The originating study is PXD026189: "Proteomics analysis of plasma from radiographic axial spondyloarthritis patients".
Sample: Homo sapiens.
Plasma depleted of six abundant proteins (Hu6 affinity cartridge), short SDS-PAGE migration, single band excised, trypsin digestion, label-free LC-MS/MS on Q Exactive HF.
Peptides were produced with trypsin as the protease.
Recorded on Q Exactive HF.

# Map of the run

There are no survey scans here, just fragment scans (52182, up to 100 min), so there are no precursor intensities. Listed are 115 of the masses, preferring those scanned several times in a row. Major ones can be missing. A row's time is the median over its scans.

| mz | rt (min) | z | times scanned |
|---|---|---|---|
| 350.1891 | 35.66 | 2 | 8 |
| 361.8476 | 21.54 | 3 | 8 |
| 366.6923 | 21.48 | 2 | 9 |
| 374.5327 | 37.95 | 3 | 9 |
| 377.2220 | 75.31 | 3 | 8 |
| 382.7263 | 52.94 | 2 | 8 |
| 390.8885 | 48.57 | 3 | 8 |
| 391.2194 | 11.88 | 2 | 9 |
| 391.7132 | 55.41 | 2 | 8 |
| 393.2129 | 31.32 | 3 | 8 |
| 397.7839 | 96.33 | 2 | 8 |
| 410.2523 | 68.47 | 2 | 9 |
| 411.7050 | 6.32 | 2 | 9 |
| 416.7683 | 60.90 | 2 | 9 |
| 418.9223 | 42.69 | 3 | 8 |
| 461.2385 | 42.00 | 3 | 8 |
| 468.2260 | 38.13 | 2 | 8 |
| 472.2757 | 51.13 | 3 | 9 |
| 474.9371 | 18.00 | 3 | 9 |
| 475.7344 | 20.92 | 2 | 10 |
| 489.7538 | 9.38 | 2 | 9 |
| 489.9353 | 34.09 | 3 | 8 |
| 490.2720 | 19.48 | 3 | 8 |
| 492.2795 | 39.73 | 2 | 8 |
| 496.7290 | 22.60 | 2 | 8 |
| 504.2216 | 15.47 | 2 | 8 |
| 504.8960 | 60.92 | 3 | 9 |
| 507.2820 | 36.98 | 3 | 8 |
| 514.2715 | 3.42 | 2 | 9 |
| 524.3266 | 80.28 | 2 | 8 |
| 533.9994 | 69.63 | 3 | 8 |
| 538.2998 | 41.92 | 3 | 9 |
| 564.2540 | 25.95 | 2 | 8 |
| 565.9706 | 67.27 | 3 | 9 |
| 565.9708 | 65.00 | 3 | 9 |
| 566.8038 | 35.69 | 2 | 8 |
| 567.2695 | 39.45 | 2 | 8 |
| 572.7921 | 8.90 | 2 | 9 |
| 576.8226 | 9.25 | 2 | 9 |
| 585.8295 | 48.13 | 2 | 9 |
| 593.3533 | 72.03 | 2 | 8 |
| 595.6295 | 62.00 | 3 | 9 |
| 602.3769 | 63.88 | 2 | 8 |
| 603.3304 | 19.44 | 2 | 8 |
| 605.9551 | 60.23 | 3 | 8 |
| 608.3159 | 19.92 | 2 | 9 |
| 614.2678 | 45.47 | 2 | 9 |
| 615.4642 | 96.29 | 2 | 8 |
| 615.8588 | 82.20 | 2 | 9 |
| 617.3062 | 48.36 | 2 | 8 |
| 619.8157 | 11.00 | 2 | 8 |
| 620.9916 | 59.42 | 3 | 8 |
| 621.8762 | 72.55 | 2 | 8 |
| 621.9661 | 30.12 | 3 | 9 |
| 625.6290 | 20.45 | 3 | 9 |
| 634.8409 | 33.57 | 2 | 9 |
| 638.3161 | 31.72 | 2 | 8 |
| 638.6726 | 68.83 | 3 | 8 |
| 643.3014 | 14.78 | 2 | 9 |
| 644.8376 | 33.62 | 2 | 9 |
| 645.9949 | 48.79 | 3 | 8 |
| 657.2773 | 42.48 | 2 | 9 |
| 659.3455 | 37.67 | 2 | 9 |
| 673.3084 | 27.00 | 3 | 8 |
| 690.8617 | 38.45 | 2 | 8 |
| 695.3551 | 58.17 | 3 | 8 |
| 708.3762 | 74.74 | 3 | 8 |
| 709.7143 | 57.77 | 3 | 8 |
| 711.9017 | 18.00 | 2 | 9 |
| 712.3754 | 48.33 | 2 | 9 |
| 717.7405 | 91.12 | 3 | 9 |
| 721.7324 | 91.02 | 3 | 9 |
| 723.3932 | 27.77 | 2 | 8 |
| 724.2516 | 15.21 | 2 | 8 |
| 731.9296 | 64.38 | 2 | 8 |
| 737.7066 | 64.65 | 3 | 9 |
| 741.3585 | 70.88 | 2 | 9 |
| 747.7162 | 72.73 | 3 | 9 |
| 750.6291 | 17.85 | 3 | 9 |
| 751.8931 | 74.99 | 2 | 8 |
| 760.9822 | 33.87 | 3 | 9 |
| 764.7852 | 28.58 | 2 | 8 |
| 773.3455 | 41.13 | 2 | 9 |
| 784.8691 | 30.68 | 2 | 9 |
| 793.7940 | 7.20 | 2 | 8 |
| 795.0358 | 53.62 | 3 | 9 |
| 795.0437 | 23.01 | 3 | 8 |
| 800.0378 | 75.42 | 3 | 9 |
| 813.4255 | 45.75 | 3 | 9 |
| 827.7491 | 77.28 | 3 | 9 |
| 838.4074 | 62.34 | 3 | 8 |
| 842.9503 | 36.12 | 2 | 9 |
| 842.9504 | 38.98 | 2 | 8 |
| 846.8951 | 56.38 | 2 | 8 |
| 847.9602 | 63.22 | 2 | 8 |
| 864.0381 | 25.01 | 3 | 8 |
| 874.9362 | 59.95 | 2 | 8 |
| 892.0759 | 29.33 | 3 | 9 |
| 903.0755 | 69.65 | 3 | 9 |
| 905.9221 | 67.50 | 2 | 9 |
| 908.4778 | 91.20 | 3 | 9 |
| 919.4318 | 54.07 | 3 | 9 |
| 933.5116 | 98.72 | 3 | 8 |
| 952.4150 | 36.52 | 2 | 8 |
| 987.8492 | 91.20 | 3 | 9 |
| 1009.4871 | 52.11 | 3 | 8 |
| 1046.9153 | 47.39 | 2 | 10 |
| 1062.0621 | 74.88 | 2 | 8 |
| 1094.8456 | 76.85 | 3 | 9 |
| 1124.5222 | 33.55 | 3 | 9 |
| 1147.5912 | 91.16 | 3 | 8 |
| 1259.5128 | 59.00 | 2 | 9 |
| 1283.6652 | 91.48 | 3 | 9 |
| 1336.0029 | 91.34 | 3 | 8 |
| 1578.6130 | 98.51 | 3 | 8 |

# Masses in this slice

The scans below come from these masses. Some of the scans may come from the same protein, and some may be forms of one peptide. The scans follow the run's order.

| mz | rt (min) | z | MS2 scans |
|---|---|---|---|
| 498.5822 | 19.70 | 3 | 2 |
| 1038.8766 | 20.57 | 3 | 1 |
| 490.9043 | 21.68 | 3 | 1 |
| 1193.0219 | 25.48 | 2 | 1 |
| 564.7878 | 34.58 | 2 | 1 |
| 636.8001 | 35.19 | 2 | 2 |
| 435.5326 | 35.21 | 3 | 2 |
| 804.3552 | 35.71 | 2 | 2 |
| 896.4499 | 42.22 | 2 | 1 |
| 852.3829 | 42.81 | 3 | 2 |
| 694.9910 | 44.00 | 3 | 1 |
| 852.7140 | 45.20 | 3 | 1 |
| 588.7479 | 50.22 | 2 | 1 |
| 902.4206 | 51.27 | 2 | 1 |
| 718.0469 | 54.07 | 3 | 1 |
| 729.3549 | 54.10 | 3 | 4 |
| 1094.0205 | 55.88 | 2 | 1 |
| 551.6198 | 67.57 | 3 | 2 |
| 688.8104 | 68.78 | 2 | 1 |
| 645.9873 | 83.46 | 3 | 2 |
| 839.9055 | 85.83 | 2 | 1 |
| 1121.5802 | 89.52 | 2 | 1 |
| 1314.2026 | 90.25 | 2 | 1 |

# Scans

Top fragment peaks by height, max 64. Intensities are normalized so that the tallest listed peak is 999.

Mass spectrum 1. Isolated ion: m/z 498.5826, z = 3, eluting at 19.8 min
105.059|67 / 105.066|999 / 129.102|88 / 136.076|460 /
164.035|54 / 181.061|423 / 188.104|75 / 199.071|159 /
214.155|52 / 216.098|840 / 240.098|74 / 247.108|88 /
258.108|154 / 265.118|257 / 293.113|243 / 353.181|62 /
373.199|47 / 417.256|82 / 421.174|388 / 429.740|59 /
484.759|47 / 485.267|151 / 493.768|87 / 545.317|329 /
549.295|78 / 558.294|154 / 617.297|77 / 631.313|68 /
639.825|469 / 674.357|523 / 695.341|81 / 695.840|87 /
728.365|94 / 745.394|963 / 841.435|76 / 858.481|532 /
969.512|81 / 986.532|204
Top hit: SQYEQLAEQNRK
Estimated confidence: 0.99
Marked peaks:
129.102  y1-H2O
136.076  imm Y
188.104  a2
199.071  b2-NH3
216.098  b2
240.098  int(EQ-H2O)
258.108  int(EQ)
265.118  int(YE-CO)
293.113  int(YE)
373.199  y6²⁺
417.256  y3
421.174  int(QYE)
429.740  y7²⁺
484.759  y8-H2O²⁺
485.267  y8-NH3²⁺
493.768  y8²⁺
545.317  y4
549.295  y9-H2O²⁺
558.294  y9²⁺
631.313  y10-NH3²⁺
639.825  y10²⁺
674.357  y5
695.341  y11-NH3²⁺
695.840  y11-NH3²⁺ M+1
728.365  y6-NH3
745.394  y6
858.481  y7
969.512  y8-NH3
986.532  y8

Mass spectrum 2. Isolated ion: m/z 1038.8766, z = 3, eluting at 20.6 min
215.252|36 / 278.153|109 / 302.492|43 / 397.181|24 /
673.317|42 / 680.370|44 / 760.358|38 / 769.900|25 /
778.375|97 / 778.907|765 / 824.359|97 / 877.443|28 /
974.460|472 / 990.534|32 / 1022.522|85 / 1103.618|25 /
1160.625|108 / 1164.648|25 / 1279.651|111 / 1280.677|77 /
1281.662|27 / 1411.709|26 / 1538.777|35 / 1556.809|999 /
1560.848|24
Top hit: no reliable match

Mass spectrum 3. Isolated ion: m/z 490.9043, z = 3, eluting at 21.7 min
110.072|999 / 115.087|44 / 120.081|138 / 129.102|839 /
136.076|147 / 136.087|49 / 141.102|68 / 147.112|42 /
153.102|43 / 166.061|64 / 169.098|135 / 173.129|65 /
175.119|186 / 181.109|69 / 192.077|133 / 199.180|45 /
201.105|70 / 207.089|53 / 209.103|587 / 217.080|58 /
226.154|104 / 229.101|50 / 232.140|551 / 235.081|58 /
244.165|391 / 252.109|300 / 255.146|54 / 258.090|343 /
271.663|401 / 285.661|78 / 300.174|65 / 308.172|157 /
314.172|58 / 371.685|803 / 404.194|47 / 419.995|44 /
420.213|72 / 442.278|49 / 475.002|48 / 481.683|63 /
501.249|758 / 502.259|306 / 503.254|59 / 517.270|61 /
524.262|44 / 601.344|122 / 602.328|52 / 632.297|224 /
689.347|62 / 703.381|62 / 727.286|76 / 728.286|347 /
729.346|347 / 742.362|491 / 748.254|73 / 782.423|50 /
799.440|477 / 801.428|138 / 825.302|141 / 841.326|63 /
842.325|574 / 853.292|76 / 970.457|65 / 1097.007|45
Top hit: LRYHGDPMPC[+57.0215]PK
Estimated confidence: 0.99
Marked peaks:
110.072  imm H
129.102  y1-H2O
136.076  imm Y
147.112  y1
226.154  y2-H2O
244.165  y2
285.661  b4²⁺
314.172  b5²⁺
371.685  b6²⁺
404.194  y3
420.213  b7²⁺
501.249  y4
632.297  y5
729.346  y6
742.362  b6
970.457  b8

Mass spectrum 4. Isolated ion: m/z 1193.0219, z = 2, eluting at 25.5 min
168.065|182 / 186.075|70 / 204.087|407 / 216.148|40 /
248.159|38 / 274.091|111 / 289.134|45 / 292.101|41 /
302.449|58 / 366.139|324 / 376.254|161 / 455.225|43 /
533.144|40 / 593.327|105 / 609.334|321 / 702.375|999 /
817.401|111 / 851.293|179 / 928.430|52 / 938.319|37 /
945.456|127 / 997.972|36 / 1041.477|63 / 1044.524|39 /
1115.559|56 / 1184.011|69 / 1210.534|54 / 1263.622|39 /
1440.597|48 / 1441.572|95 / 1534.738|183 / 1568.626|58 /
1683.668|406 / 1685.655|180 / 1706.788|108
Top hit: GMDSC[+57.0215]KGDSGGAFAVQDPNDKTK
Estimated confidence: 0.99
Marked peaks:
248.159  y2
289.134  int(C[+57.0215]K)
376.254  y3
455.225  int(PNDK)
533.144  b5-H2O
702.375  y6
817.401  y7
851.293  b8
928.430  y8-NH3
938.319  b9
945.456  y8
997.972  y19²⁺
1041.477  y20²⁺
1044.524  y9
1115.559  y10
1184.011  precursor-H2O²⁺
1440.597  b15
1534.738  y15
1568.626  b16
1683.668  b17
1706.788  y17

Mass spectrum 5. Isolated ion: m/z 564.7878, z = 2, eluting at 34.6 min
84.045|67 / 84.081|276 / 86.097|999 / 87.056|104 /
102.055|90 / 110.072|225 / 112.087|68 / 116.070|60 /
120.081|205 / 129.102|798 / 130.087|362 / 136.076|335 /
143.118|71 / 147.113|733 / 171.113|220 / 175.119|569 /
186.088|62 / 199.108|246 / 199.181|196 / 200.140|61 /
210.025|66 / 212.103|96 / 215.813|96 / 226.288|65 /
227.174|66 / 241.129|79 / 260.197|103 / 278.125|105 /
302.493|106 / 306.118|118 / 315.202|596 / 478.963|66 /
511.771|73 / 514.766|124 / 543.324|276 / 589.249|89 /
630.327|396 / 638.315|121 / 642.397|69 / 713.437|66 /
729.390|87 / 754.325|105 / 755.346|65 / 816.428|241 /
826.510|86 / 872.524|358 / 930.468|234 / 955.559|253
Top hit: TPNSVWEPAK
Estimated confidence: 0.99
Marked peaks:
84.045  imm E-H2O
84.081  imm K-NH3
87.056  imm N
102.055  imm E
129.102  y1-H2O
130.087  y1-NH3
147.113  y1
171.113  a2
199.108  b2
200.140  y2-H2O
315.202  y3
630.327  y5
729.390  y6
816.428  y7
930.468  y8

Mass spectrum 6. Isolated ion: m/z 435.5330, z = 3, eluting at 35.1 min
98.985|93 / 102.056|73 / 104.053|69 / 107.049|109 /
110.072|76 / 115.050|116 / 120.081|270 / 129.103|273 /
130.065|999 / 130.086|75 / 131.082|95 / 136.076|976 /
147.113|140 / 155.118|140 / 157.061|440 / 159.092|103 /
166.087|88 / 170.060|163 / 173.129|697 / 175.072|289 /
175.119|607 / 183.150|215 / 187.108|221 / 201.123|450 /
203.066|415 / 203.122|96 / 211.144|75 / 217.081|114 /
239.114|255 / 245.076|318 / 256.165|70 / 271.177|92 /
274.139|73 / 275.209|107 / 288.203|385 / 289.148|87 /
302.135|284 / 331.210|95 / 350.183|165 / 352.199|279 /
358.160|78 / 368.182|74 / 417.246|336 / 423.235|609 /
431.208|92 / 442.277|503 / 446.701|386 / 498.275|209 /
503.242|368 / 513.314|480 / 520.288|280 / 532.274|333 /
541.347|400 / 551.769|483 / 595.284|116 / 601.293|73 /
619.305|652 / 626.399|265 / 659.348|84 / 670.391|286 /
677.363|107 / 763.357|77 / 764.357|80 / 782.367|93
Top hit: unassigned

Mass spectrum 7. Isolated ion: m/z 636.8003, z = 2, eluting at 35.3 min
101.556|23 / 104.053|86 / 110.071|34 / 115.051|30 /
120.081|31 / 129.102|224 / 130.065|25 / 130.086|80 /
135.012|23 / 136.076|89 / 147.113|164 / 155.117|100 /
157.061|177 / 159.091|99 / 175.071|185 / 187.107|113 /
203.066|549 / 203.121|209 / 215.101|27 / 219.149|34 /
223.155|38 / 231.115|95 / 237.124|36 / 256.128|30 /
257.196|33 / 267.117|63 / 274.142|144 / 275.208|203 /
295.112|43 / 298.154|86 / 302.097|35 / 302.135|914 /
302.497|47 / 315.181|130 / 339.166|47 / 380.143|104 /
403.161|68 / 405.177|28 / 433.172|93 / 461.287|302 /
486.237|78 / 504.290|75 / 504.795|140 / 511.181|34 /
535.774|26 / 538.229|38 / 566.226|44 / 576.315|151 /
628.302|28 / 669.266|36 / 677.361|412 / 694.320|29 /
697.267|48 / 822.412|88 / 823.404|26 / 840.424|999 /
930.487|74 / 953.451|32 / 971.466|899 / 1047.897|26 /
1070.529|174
Top hit: SDVMYTDWKK
Estimated confidence: 0.99
Marked peaks:
104.053  imm M
129.102  y1-H2O
130.086  y1-NH3
136.076  imm Y
147.113  y1
159.091  imm W
175.071  a2
187.107  int(DV-CO)
203.066  b2
203.121  int(VM-CO)
215.101  int(DV)
231.115  int(VM)
257.196  y2-H2O
267.117  int(MY-CO)
274.142  a3
275.208  y2
295.112  int(MY)
302.135  b3
315.181  int(WK)
380.143  int(YTD)
403.161  int(TDW)
405.177  a4
433.172  b4
461.287  y3
486.237  y7²⁺
535.774  y8²⁺
566.226  int(YTDW)
576.315  y4
677.361  y5
822.412  y6-H2O
823.404  y6-NH3
840.424  y6
953.451  y7-H2O
971.466  y7
1070.529  y8

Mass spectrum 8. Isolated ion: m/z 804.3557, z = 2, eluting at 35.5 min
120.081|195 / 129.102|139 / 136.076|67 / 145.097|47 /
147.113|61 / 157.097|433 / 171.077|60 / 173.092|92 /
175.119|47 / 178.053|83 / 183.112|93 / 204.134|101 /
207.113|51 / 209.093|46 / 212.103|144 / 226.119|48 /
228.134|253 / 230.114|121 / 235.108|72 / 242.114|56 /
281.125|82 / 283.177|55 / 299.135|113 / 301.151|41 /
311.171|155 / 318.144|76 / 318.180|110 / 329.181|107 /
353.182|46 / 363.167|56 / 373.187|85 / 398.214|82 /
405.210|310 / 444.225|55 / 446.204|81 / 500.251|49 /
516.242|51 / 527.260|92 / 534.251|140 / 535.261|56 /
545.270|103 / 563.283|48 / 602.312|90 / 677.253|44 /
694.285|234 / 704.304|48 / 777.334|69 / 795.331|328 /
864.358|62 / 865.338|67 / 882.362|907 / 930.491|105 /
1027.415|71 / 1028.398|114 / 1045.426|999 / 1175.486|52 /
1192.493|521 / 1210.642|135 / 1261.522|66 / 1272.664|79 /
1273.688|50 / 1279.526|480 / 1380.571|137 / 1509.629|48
Top hit: VGATSFYSTC[+57.0215]Q[+0.9840]SNGK
Estimated confidence: 0.99
Marked peaks:
120.081  imm F
129.102  a2
136.076  imm Y
145.097  int(AT-CO)
147.113  y1
157.097  b2
173.092  int(AT)
204.134  y2
207.113  int(SF-CO)
212.103  int(GAT-H2O)
228.134  b3
230.114  int(GAT)
235.108  int(SF)
301.151  y3-NH3
311.171  b4-H2O
318.180  y3
329.181  b4
405.210  y4
516.242  y5-H2O
534.251  y5
545.270  b6-H2O
563.283  b6
677.253  y6-NH3
694.285  y6
795.331  y7
864.358  y8-H2O
865.338  y8-NH3
882.362  y8
1027.415  y9-H2O
1028.398  y9-NH3
1045.426  y9
1192.493  y10
1261.522  y11-H2O
1279.526  y11
1380.571  y12

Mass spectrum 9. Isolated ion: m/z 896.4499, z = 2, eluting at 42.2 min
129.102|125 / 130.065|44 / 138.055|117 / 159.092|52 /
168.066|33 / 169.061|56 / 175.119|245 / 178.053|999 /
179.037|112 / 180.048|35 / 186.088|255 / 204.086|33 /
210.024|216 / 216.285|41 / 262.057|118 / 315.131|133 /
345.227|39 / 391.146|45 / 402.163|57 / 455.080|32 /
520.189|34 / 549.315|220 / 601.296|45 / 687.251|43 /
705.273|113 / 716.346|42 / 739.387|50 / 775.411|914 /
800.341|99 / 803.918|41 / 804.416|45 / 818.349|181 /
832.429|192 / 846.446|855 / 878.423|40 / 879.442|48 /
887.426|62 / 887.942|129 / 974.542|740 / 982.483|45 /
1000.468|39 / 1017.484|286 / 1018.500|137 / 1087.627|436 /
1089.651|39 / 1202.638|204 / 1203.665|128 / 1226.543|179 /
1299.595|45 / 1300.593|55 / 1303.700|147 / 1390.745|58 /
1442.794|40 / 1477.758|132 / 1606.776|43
Top hit: GQESSTDIKAPEGFAVR
Estimated confidence: 0.99
Marked peaks:
169.061  b2-NH3
175.119  y1
186.088  b2
315.131  b3
345.227  y3
391.146  int(SSTD)
402.163  b4
549.315  y5
601.296  int(PEGFAV)
687.251  b7-H2O
705.273  b7
739.387  y14²⁺
775.411  y7
800.341  b8-H2O
803.918  y15²⁺
804.416  y15²⁺ M+1
818.349  b8
846.446  y8
887.942  precursor-NH3²⁺
974.542  y9
1000.468  b10-NH3
1017.484  b10
1087.627  y10
1226.543  b12-NH3
1300.593  b13
1303.700  y12
1390.745  y13
1477.758  y14

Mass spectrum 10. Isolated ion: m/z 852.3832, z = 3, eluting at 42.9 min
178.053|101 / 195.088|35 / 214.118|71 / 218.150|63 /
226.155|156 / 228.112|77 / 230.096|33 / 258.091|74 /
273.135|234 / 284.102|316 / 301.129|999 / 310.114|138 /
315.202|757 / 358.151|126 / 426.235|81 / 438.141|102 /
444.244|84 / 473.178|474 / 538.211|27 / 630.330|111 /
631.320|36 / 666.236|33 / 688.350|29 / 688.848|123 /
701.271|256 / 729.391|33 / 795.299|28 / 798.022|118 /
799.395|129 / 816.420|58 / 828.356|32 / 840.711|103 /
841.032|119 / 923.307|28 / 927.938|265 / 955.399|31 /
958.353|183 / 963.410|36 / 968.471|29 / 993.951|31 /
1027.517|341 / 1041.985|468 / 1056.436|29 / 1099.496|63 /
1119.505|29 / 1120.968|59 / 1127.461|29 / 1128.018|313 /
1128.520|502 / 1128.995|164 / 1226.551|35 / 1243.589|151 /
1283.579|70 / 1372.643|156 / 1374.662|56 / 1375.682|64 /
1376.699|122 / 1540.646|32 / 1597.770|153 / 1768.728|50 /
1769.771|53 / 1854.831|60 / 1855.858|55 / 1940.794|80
Against scan 5, this peptide measures about 1426.57 Da heavier. Recurring here: scan 5's y3, y5, y6 and y7.
Top hit: YHGDPMPC[+57.0215]PKEDTPNSVWEPAK
Estimated confidence: 0.99
Marked peaks:
195.088  int(HG)
218.150  y2
226.155  int(PK)
230.096  int(PC[+57.0215]-CO)
258.091  int(PC[+57.0215])
273.135  a2
301.129  b2
310.114  int(HGD)
315.202  y3
358.151  b3
426.235  y4-H2O
444.244  y4
473.178  b4
630.330  y5
701.271  b6
729.391  y6
798.022  y21³⁺
799.395  y14²⁺
816.420  y7
927.938  y16²⁺
958.353  b8
963.410  b17²⁺
1027.517  y9
1041.985  y18²⁺
1099.496  y19²⁺
1120.968  b19²⁺
1243.589  y11
1372.643  y12
1597.770  y14

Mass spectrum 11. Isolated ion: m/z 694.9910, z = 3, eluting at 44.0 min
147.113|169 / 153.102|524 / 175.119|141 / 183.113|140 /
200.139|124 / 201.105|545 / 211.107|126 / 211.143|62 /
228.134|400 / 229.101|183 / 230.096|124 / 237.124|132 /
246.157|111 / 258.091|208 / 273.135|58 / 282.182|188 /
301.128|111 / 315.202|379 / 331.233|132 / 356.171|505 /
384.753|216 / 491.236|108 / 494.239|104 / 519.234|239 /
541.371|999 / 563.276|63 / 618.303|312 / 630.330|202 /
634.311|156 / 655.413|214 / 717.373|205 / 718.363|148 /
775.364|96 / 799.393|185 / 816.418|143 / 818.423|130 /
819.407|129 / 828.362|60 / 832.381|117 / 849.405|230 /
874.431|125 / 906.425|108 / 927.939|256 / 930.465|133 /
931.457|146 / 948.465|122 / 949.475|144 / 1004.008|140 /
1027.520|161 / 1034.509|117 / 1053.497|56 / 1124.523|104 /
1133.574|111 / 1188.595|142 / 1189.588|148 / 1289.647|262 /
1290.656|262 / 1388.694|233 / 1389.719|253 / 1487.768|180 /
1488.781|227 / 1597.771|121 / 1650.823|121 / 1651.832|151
Relative to scan 10, the neutral mass is about 472.18 Da lighter. Shared peaks include scan 10's y3, y5, y7, y9, y14, y14²⁺ and y16²⁺. Moved by the same mass: that scan's b6 to 229.101 (b2 here).
Top hit: PMPC[+57.0215]PKEDTPNSVWEPAK
Estimated confidence: 0.99
Marked peaks:
147.113  y1
200.139  y2-H2O
201.105  a2
229.101  b2
315.202  y3
356.171  b6²⁺
630.330  y5
799.393  y14²⁺
816.418  y7
927.939  y16²⁺
930.465  y8
1027.520  y9
1597.771  y14

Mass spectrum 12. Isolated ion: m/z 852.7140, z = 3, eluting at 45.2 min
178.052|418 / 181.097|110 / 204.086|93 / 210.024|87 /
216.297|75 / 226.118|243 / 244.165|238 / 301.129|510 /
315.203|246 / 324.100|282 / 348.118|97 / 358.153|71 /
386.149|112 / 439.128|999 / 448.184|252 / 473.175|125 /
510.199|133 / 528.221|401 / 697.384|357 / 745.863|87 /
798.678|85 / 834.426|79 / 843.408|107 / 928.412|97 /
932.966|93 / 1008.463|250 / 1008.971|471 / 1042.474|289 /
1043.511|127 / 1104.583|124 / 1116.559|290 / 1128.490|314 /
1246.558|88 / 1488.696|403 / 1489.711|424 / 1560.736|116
Top hit: YHGDPMPC[+57.0215]PKEDTPN[+0.9840]SVWEPAK
Estimated confidence: 0.45
Marked peaks:
301.129  b2
315.203  y3
358.153  b3
473.175  b4
928.412  y16²⁺
1042.474  y18²⁺
1128.490  y20²⁺

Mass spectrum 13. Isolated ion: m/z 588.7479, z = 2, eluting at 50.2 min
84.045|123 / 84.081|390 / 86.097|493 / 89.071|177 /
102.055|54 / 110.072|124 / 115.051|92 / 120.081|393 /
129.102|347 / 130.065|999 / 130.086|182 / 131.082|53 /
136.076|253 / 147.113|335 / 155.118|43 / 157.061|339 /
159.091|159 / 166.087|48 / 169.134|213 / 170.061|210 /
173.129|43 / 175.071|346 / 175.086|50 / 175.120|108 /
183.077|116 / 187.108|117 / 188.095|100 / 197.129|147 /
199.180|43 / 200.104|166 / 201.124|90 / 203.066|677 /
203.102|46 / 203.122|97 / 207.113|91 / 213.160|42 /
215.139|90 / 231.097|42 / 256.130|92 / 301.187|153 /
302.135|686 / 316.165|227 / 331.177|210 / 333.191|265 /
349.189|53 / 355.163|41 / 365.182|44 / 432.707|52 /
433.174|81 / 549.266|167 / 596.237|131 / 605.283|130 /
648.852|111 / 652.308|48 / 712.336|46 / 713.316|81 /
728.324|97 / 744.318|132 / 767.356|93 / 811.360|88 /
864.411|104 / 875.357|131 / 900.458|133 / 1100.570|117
Top hit: no confident match

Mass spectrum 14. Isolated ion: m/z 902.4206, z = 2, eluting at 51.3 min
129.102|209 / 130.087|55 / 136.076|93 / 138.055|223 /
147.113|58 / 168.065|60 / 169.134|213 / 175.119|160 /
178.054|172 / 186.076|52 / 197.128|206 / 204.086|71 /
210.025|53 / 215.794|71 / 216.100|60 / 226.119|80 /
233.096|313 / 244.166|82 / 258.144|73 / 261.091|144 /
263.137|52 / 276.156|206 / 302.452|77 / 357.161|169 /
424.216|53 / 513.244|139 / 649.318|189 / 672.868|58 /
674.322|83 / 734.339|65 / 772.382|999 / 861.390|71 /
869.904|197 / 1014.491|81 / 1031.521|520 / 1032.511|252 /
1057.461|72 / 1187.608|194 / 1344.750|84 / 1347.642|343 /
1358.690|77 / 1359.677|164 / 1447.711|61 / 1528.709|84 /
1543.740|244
Top hit: no reliable match

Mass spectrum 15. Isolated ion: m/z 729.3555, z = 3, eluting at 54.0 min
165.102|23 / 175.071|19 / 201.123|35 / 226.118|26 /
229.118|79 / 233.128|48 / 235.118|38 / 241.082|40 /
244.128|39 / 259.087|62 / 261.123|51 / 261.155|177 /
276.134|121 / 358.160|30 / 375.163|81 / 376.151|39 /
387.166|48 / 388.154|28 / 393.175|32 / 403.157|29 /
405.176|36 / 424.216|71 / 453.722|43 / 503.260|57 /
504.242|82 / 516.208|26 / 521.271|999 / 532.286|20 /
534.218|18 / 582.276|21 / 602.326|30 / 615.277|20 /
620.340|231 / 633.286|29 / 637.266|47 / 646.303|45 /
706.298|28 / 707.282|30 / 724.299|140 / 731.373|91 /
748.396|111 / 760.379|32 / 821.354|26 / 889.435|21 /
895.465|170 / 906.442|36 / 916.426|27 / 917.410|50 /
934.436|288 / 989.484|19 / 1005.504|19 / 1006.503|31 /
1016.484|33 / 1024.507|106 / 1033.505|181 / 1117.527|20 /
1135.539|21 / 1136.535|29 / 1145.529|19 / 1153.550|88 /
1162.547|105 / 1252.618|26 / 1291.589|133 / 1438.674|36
Top hit: SSNNPHSPIVEEFQVPYNK
Estimated confidence: 0.99
Marked peaks:
175.071  b2
201.123  int(VE-CO)
229.118  int(VE)
233.128  int(PY-CO)
235.118  int(PH)
244.128  y2-NH3
261.123  int(PY)
261.155  y2
276.134  int(FQ)
358.160  int(VEE)
375.163  a4
387.166  int(EFQ-H2O)
403.157  b4
405.176  int(EFQ)
424.216  y3
503.260  y4-H2O
504.242  y4-NH3
521.271  y4
532.286  int(PHSPI)
534.218  int(EEFQ)
620.340  y5
637.266  b6
646.303  b12²⁺
724.299  b7
731.373  y6-NH3
748.396  y6
821.354  b8
895.465  y7
906.442  a9
916.426  b9-H2O
917.410  b9-NH3
934.436  b9
1005.504  a10
1006.503  y17²⁺
1016.484  b10-NH3
1024.507  y8
1033.505  b10
1135.539  y9-H2O
1136.535  y9-H2O M+1
1145.529  b11-NH3
1153.550  y9
1162.547  b11
1252.618  y10
1291.589  b12

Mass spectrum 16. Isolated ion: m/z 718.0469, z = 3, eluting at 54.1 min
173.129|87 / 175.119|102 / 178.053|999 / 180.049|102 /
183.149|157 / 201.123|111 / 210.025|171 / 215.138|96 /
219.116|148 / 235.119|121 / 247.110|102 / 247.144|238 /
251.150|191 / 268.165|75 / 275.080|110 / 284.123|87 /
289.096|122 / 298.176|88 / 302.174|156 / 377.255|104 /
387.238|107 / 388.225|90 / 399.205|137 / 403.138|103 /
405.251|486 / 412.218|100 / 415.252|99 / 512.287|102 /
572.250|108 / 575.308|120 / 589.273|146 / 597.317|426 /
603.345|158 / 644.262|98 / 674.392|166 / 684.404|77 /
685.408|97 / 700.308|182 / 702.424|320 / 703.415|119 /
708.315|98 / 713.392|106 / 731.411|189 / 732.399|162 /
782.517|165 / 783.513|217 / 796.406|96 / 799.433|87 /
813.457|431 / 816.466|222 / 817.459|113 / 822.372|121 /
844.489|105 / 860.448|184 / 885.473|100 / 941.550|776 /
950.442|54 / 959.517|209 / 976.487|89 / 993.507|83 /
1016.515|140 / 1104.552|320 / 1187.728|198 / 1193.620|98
Top hit: EKLHGHVSAHPDILSLENR
Estimated confidence: 0.90
Marked peaks:
175.119  y1
597.317  b11²⁺
713.392  y6-H2O
731.411  y6
844.489  y7
959.517  b9
1193.620  b11

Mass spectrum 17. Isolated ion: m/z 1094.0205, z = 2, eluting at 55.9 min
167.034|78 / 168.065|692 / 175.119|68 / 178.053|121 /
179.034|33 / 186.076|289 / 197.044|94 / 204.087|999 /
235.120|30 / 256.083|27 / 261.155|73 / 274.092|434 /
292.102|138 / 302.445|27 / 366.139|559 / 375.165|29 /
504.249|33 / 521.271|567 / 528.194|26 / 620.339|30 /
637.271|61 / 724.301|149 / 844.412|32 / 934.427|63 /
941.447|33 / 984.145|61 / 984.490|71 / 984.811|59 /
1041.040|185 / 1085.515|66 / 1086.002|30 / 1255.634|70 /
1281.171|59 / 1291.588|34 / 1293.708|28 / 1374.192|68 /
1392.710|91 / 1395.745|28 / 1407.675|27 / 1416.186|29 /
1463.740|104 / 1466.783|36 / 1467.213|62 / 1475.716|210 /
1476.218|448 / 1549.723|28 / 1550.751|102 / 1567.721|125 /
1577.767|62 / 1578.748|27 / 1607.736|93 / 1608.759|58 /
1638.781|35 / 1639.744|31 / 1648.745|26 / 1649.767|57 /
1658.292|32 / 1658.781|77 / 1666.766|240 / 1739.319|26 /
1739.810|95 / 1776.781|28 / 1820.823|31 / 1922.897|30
Against scan 15, the neutral mass is about 0.98 Da heavier. The peaks in common include that scan's b6, b7, b9, b12, y2, y4 and y5.
Top hit: SSNNPHSPIVEEFQ[+0.9840]VPYNK
Estimated confidence: 0.85
Marked peaks:
261.155  y2
375.165  int(PYN)
504.249  y4-NH3
521.271  y4
620.339  y5
637.271  b6
724.301  b7
844.412  y14²⁺
934.427  b9
941.447  y16-NH3²⁺
1085.515  precursor-NH3²⁺
1291.588  b12
1463.740  y12
1550.751  y13
1638.781  a15
1648.745  b15-H2O
1666.766  b15

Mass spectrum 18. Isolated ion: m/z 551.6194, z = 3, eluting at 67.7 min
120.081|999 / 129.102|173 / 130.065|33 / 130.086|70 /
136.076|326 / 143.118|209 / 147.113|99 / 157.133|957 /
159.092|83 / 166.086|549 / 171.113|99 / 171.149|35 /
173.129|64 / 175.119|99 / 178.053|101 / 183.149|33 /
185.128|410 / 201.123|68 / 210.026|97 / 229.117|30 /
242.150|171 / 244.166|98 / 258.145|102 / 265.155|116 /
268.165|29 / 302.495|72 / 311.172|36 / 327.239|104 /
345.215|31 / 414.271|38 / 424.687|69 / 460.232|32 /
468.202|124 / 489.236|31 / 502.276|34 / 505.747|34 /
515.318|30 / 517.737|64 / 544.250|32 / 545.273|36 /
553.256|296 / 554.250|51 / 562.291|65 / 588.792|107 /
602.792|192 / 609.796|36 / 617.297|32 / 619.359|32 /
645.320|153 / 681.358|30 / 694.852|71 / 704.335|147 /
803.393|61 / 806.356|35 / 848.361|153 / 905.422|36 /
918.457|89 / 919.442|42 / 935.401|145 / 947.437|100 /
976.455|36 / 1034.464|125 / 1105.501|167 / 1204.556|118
Top hit: ALGISPFHEHAEVVF
Estimated confidence: 0.70
Marked peaks:
120.081  imm F
143.118  int(LG-CO)
157.133  a2
166.086  y1
171.113  int(LG)
173.129  int(IS-CO)
185.128  b2
201.123  int(IS)
229.117  int(EV)
242.150  b3
258.145  int(GIS)
265.155  y2
545.273  b10²⁺
645.320  b12²⁺
694.852  b13²⁺

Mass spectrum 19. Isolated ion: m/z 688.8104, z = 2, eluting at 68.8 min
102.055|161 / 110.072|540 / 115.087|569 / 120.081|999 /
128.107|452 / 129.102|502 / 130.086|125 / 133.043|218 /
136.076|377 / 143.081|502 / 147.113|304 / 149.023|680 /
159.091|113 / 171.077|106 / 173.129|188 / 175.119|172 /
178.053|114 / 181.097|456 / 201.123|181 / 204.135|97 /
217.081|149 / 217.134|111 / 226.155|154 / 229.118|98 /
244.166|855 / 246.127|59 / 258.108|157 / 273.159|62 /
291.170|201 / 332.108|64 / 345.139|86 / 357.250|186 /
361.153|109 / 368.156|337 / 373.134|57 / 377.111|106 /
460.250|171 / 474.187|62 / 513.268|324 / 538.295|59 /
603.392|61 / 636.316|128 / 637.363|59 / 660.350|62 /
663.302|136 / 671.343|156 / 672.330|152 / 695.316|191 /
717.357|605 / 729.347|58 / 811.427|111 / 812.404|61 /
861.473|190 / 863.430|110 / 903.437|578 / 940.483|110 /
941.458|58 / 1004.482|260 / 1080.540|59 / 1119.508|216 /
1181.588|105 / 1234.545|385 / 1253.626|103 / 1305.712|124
Top hit: AADDTWE[-18.0106]PFASGK
Estimated confidence: 0.70
Could also be: AADDTWEPFAS[-18.0106]GK, probability 0.15
Same sequence; the site is what is uncertain.
Marked peaks, taking the likeliest candidate:
115.087  a2
120.081  imm F
129.102  y1-H2O
130.086  y1-NH3
143.081  b2
147.113  y1
159.091  imm W
204.135  y2
258.108  b3
273.159  y3-H2O
291.170  y3
332.108  int(DDT)
345.139  a4
373.134  b4
474.187  b5
717.357  y7
903.437  y8
1004.482  y9
1119.508  y10
1234.545  y11

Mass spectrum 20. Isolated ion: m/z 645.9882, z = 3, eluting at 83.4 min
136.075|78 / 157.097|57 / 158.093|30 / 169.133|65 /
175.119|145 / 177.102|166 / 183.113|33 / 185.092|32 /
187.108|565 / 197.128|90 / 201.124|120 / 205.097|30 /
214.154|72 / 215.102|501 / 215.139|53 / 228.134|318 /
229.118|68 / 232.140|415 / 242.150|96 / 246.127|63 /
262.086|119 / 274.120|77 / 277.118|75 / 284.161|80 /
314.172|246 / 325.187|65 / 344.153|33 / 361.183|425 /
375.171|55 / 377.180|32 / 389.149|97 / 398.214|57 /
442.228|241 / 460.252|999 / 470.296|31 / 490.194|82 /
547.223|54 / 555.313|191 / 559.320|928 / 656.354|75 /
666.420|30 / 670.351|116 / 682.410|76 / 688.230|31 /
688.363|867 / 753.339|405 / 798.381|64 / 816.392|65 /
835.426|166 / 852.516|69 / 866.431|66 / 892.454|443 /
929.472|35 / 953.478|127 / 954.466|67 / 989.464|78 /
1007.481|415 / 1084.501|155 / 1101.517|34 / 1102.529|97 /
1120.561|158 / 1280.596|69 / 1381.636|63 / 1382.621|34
Top hit: DVVQITC[+57.0215]LDGFEVVEGR
Estimated confidence: 0.99
Marked peaks:
158.093  y1-NH3
175.119  y1
177.102  int(GF-CO)
187.108  a2
197.128  int(IT-H2O)
201.124  int(LD-CO)
205.097  int(GF)
214.154  int(QI-CO)
215.102  b2
215.139  int(IT)
228.134  int(VQ)
229.118  int(LD)
232.140  y2
242.150  int(QI)
246.127  int(C[+57.0215]L-CO)
262.086  int(TC[+57.0215])
274.120  int(C[+57.0215]L)
277.118  int(FE)
314.172  b3
344.153  y3-NH3
361.183  y3
375.171  int(ITC[+57.0215])
389.149  int(C[+57.0215]LD)
442.228  b4
460.252  y4
490.194  int(TC[+57.0215]LD)
555.313  b5
559.320  y5
656.354  b6
670.351  y6-H2O
688.363  y6
798.381  b7-H2O
816.392  b7
835.426  y7
892.454  y8
929.472  b8
989.464  y9-H2O
1007.481  y9
1084.501  b10-NH3
1101.517  b10
1120.561  y10
1280.596  y11
1381.636  y12

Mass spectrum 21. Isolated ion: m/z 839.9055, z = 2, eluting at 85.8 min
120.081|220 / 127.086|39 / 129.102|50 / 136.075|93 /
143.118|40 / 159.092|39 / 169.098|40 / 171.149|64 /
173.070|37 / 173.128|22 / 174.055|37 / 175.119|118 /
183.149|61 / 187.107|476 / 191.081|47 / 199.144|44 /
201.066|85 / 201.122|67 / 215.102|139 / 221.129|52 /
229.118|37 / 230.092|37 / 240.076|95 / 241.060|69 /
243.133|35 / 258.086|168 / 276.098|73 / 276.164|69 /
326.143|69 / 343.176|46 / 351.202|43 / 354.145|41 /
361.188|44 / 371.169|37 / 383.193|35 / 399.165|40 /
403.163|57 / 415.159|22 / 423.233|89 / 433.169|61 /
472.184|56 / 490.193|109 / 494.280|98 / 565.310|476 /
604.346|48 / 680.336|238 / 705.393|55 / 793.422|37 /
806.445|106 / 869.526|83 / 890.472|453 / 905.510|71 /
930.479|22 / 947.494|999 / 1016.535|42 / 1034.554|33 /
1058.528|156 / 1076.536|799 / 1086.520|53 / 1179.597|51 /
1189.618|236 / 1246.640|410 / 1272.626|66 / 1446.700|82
Top hit: DVW[+31.9898]GIEGPIDAAFTR
Estimated confidence: 0.90
Marked peaks:
120.081  imm F
159.092  imm W
175.119  y1
187.107  a2
201.122  int(ID-CO)
215.102  b2
229.118  int(ID)
243.133  int(IE)
276.098  int(W[+31.9898]G)
276.164  y2
383.193  int(GPID)
415.159  b3-H2O
423.233  y3
433.169  b3
472.184  b4-H2O
490.193  b4
565.310  y5
680.336  y6
793.422  y7
890.472  y8
947.494  y9
1058.528  y10-H2O
1076.536  y10
1189.618  y11
1246.640  y12
1446.700  y13-H2O

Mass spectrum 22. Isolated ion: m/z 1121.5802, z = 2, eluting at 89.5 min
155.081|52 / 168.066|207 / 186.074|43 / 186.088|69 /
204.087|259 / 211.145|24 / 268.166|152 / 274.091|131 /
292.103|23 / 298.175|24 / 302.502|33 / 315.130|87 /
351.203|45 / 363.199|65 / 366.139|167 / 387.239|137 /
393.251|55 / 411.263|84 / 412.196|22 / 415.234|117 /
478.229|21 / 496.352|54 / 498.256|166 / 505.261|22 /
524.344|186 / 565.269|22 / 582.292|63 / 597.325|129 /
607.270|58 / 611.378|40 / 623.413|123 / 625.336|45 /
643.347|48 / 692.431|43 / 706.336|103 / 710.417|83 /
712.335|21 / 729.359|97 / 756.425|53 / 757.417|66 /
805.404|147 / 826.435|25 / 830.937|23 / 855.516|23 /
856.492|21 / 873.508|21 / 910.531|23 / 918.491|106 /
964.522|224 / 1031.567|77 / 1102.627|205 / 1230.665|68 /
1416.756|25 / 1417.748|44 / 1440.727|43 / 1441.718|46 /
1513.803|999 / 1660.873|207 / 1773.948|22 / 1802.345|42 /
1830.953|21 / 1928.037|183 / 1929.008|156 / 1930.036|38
Top hit: NAEPGLFPWQALIVVEDTSR
Estimated confidence: 0.99
Marked peaks:
155.081  int(PG)
186.088  b2
268.166  int(PGL)
315.130  b3
363.199  y3
412.196  int(PWQ)
415.234  int(PGLF)
478.229  y4
565.269  b6-NH3
582.292  b6
607.270  y5
706.336  y6
712.335  b7-NH3
729.359  b7
757.417  y13²⁺
805.404  y7
830.937  y14²⁺
918.491  y8
964.522  y17²⁺
1031.567  y9
1102.627  y10
1230.665  y11
1416.756  y12
1513.803  y13
1660.873  y14
1773.948  y15
1830.953  y16
1928.037  y17

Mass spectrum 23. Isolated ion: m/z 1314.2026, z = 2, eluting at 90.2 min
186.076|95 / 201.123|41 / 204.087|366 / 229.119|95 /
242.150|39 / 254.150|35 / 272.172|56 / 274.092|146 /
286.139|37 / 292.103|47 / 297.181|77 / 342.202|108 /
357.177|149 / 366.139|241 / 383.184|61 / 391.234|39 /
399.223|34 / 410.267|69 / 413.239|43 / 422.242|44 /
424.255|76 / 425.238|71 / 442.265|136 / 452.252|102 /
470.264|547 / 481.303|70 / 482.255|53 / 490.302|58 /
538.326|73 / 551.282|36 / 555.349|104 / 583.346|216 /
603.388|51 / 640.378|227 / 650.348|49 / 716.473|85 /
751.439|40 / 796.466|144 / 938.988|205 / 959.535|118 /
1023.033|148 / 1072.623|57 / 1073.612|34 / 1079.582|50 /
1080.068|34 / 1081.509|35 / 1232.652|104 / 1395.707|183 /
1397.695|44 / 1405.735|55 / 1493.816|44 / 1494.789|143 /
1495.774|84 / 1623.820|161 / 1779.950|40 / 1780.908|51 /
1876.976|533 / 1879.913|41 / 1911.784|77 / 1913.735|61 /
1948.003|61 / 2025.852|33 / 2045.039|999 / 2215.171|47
Top hit: DLLAGLPAPGVEVYC[+57.0215]LYGVGLPTPR
Estimated confidence: 0.99
Marked peaks:
201.123  a2
229.119  b2
242.150  int(LAG)
254.150  int(PGV)
272.172  y2
286.139  int(GVE)
342.202  b3
413.239  b4
422.242  int(PAPGV)
442.265  a5
452.252  b5-H2O
470.264  b5
551.282  int(PAPGVE)
555.349  a6
583.346  b6
640.378  y6
751.439  b8
796.466  y8
938.988  y17²⁺
959.535  y9
1023.033  y19²⁺
1072.623  y10
1079.582  y20²⁺
1232.652  y11
1395.707  y12
1494.789  y13
1623.820  y14
1876.976  y17
1948.003  y18
2045.039  b20
2215.171  y21

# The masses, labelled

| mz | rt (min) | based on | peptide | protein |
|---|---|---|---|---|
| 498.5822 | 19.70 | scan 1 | SQYEQLAEQNRK | KRT10 (or a close relative), a contaminant |
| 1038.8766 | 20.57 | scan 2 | unknown | - |
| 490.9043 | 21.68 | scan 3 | LRYHGDPMPC[+57.0215]PK | C1S |
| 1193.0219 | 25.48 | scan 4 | GMDSC[+57.0215]KGDSGGAFAVQDPNDKTK | C1S |
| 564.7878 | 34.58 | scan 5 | TPNSVWEPAK | C1S |
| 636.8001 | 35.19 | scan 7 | SDVMYTDWKK | ORM2 |
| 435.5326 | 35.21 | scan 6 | unknown | - |
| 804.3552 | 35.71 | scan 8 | VGATSFYSTC[+57.0215]Q[+0.9840]SNGK | C1S |
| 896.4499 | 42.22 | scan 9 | GQESSTDIKAPEGFAVR | C1RL |
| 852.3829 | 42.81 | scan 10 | YHGDPMPC[+57.0215]PKEDTPNSVWEPAK | C1S |
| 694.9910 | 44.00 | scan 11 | PMPC[+57.0215]PKEDTPNSVWEPAK | C1S |
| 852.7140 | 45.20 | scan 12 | YHGDPMPC[+57.0215]PKEDTPN[+0.9840]SVWEPAK (only a guess) | C1S, if the peptide is right |
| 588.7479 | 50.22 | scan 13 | unknown | - |
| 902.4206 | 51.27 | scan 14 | unknown | - |
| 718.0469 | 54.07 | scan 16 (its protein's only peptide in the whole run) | EKLHGHVSAHPDILSLENR | TEP1 (rests on one peptide) |
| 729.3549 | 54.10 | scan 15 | SSNNPHSPIVEEFQVPYNK | C1S |
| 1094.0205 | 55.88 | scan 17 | SSNNPHSPIVEEFQ[+0.9840]VPYNK | C1S |
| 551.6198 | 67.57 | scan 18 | ALGISPFHEHAEVVF (uncertain) | TTR, if the peptide is right |
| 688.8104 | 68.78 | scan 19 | AADDTWE[-18.0106]PFASGK (site uncertain) | TTR |
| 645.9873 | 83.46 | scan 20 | DVVQITC[+57.0215]LDGFEVVEGR | C1S |
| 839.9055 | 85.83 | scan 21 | DVW[+31.9898]GIEGPIDAAFTR | VTN |
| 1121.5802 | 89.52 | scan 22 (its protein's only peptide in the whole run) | NAEPGLFPWQALIVVEDTSR | MASP1 (rests on one peptide) |
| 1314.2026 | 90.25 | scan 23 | DLLAGLPAPGVEVYC[+57.0215]LYGVGLPTPR | LCAT |

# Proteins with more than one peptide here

- Scans 3, 4, 5, 8, 10, 11, 15, 17 and 20: 8 peptides of Complement C1s subcomponent (C1S, P09871). These scans cover residues 87-105, 285-308, 315-346 and 624-646 of its 688 residues. Scan 12 may belong here too.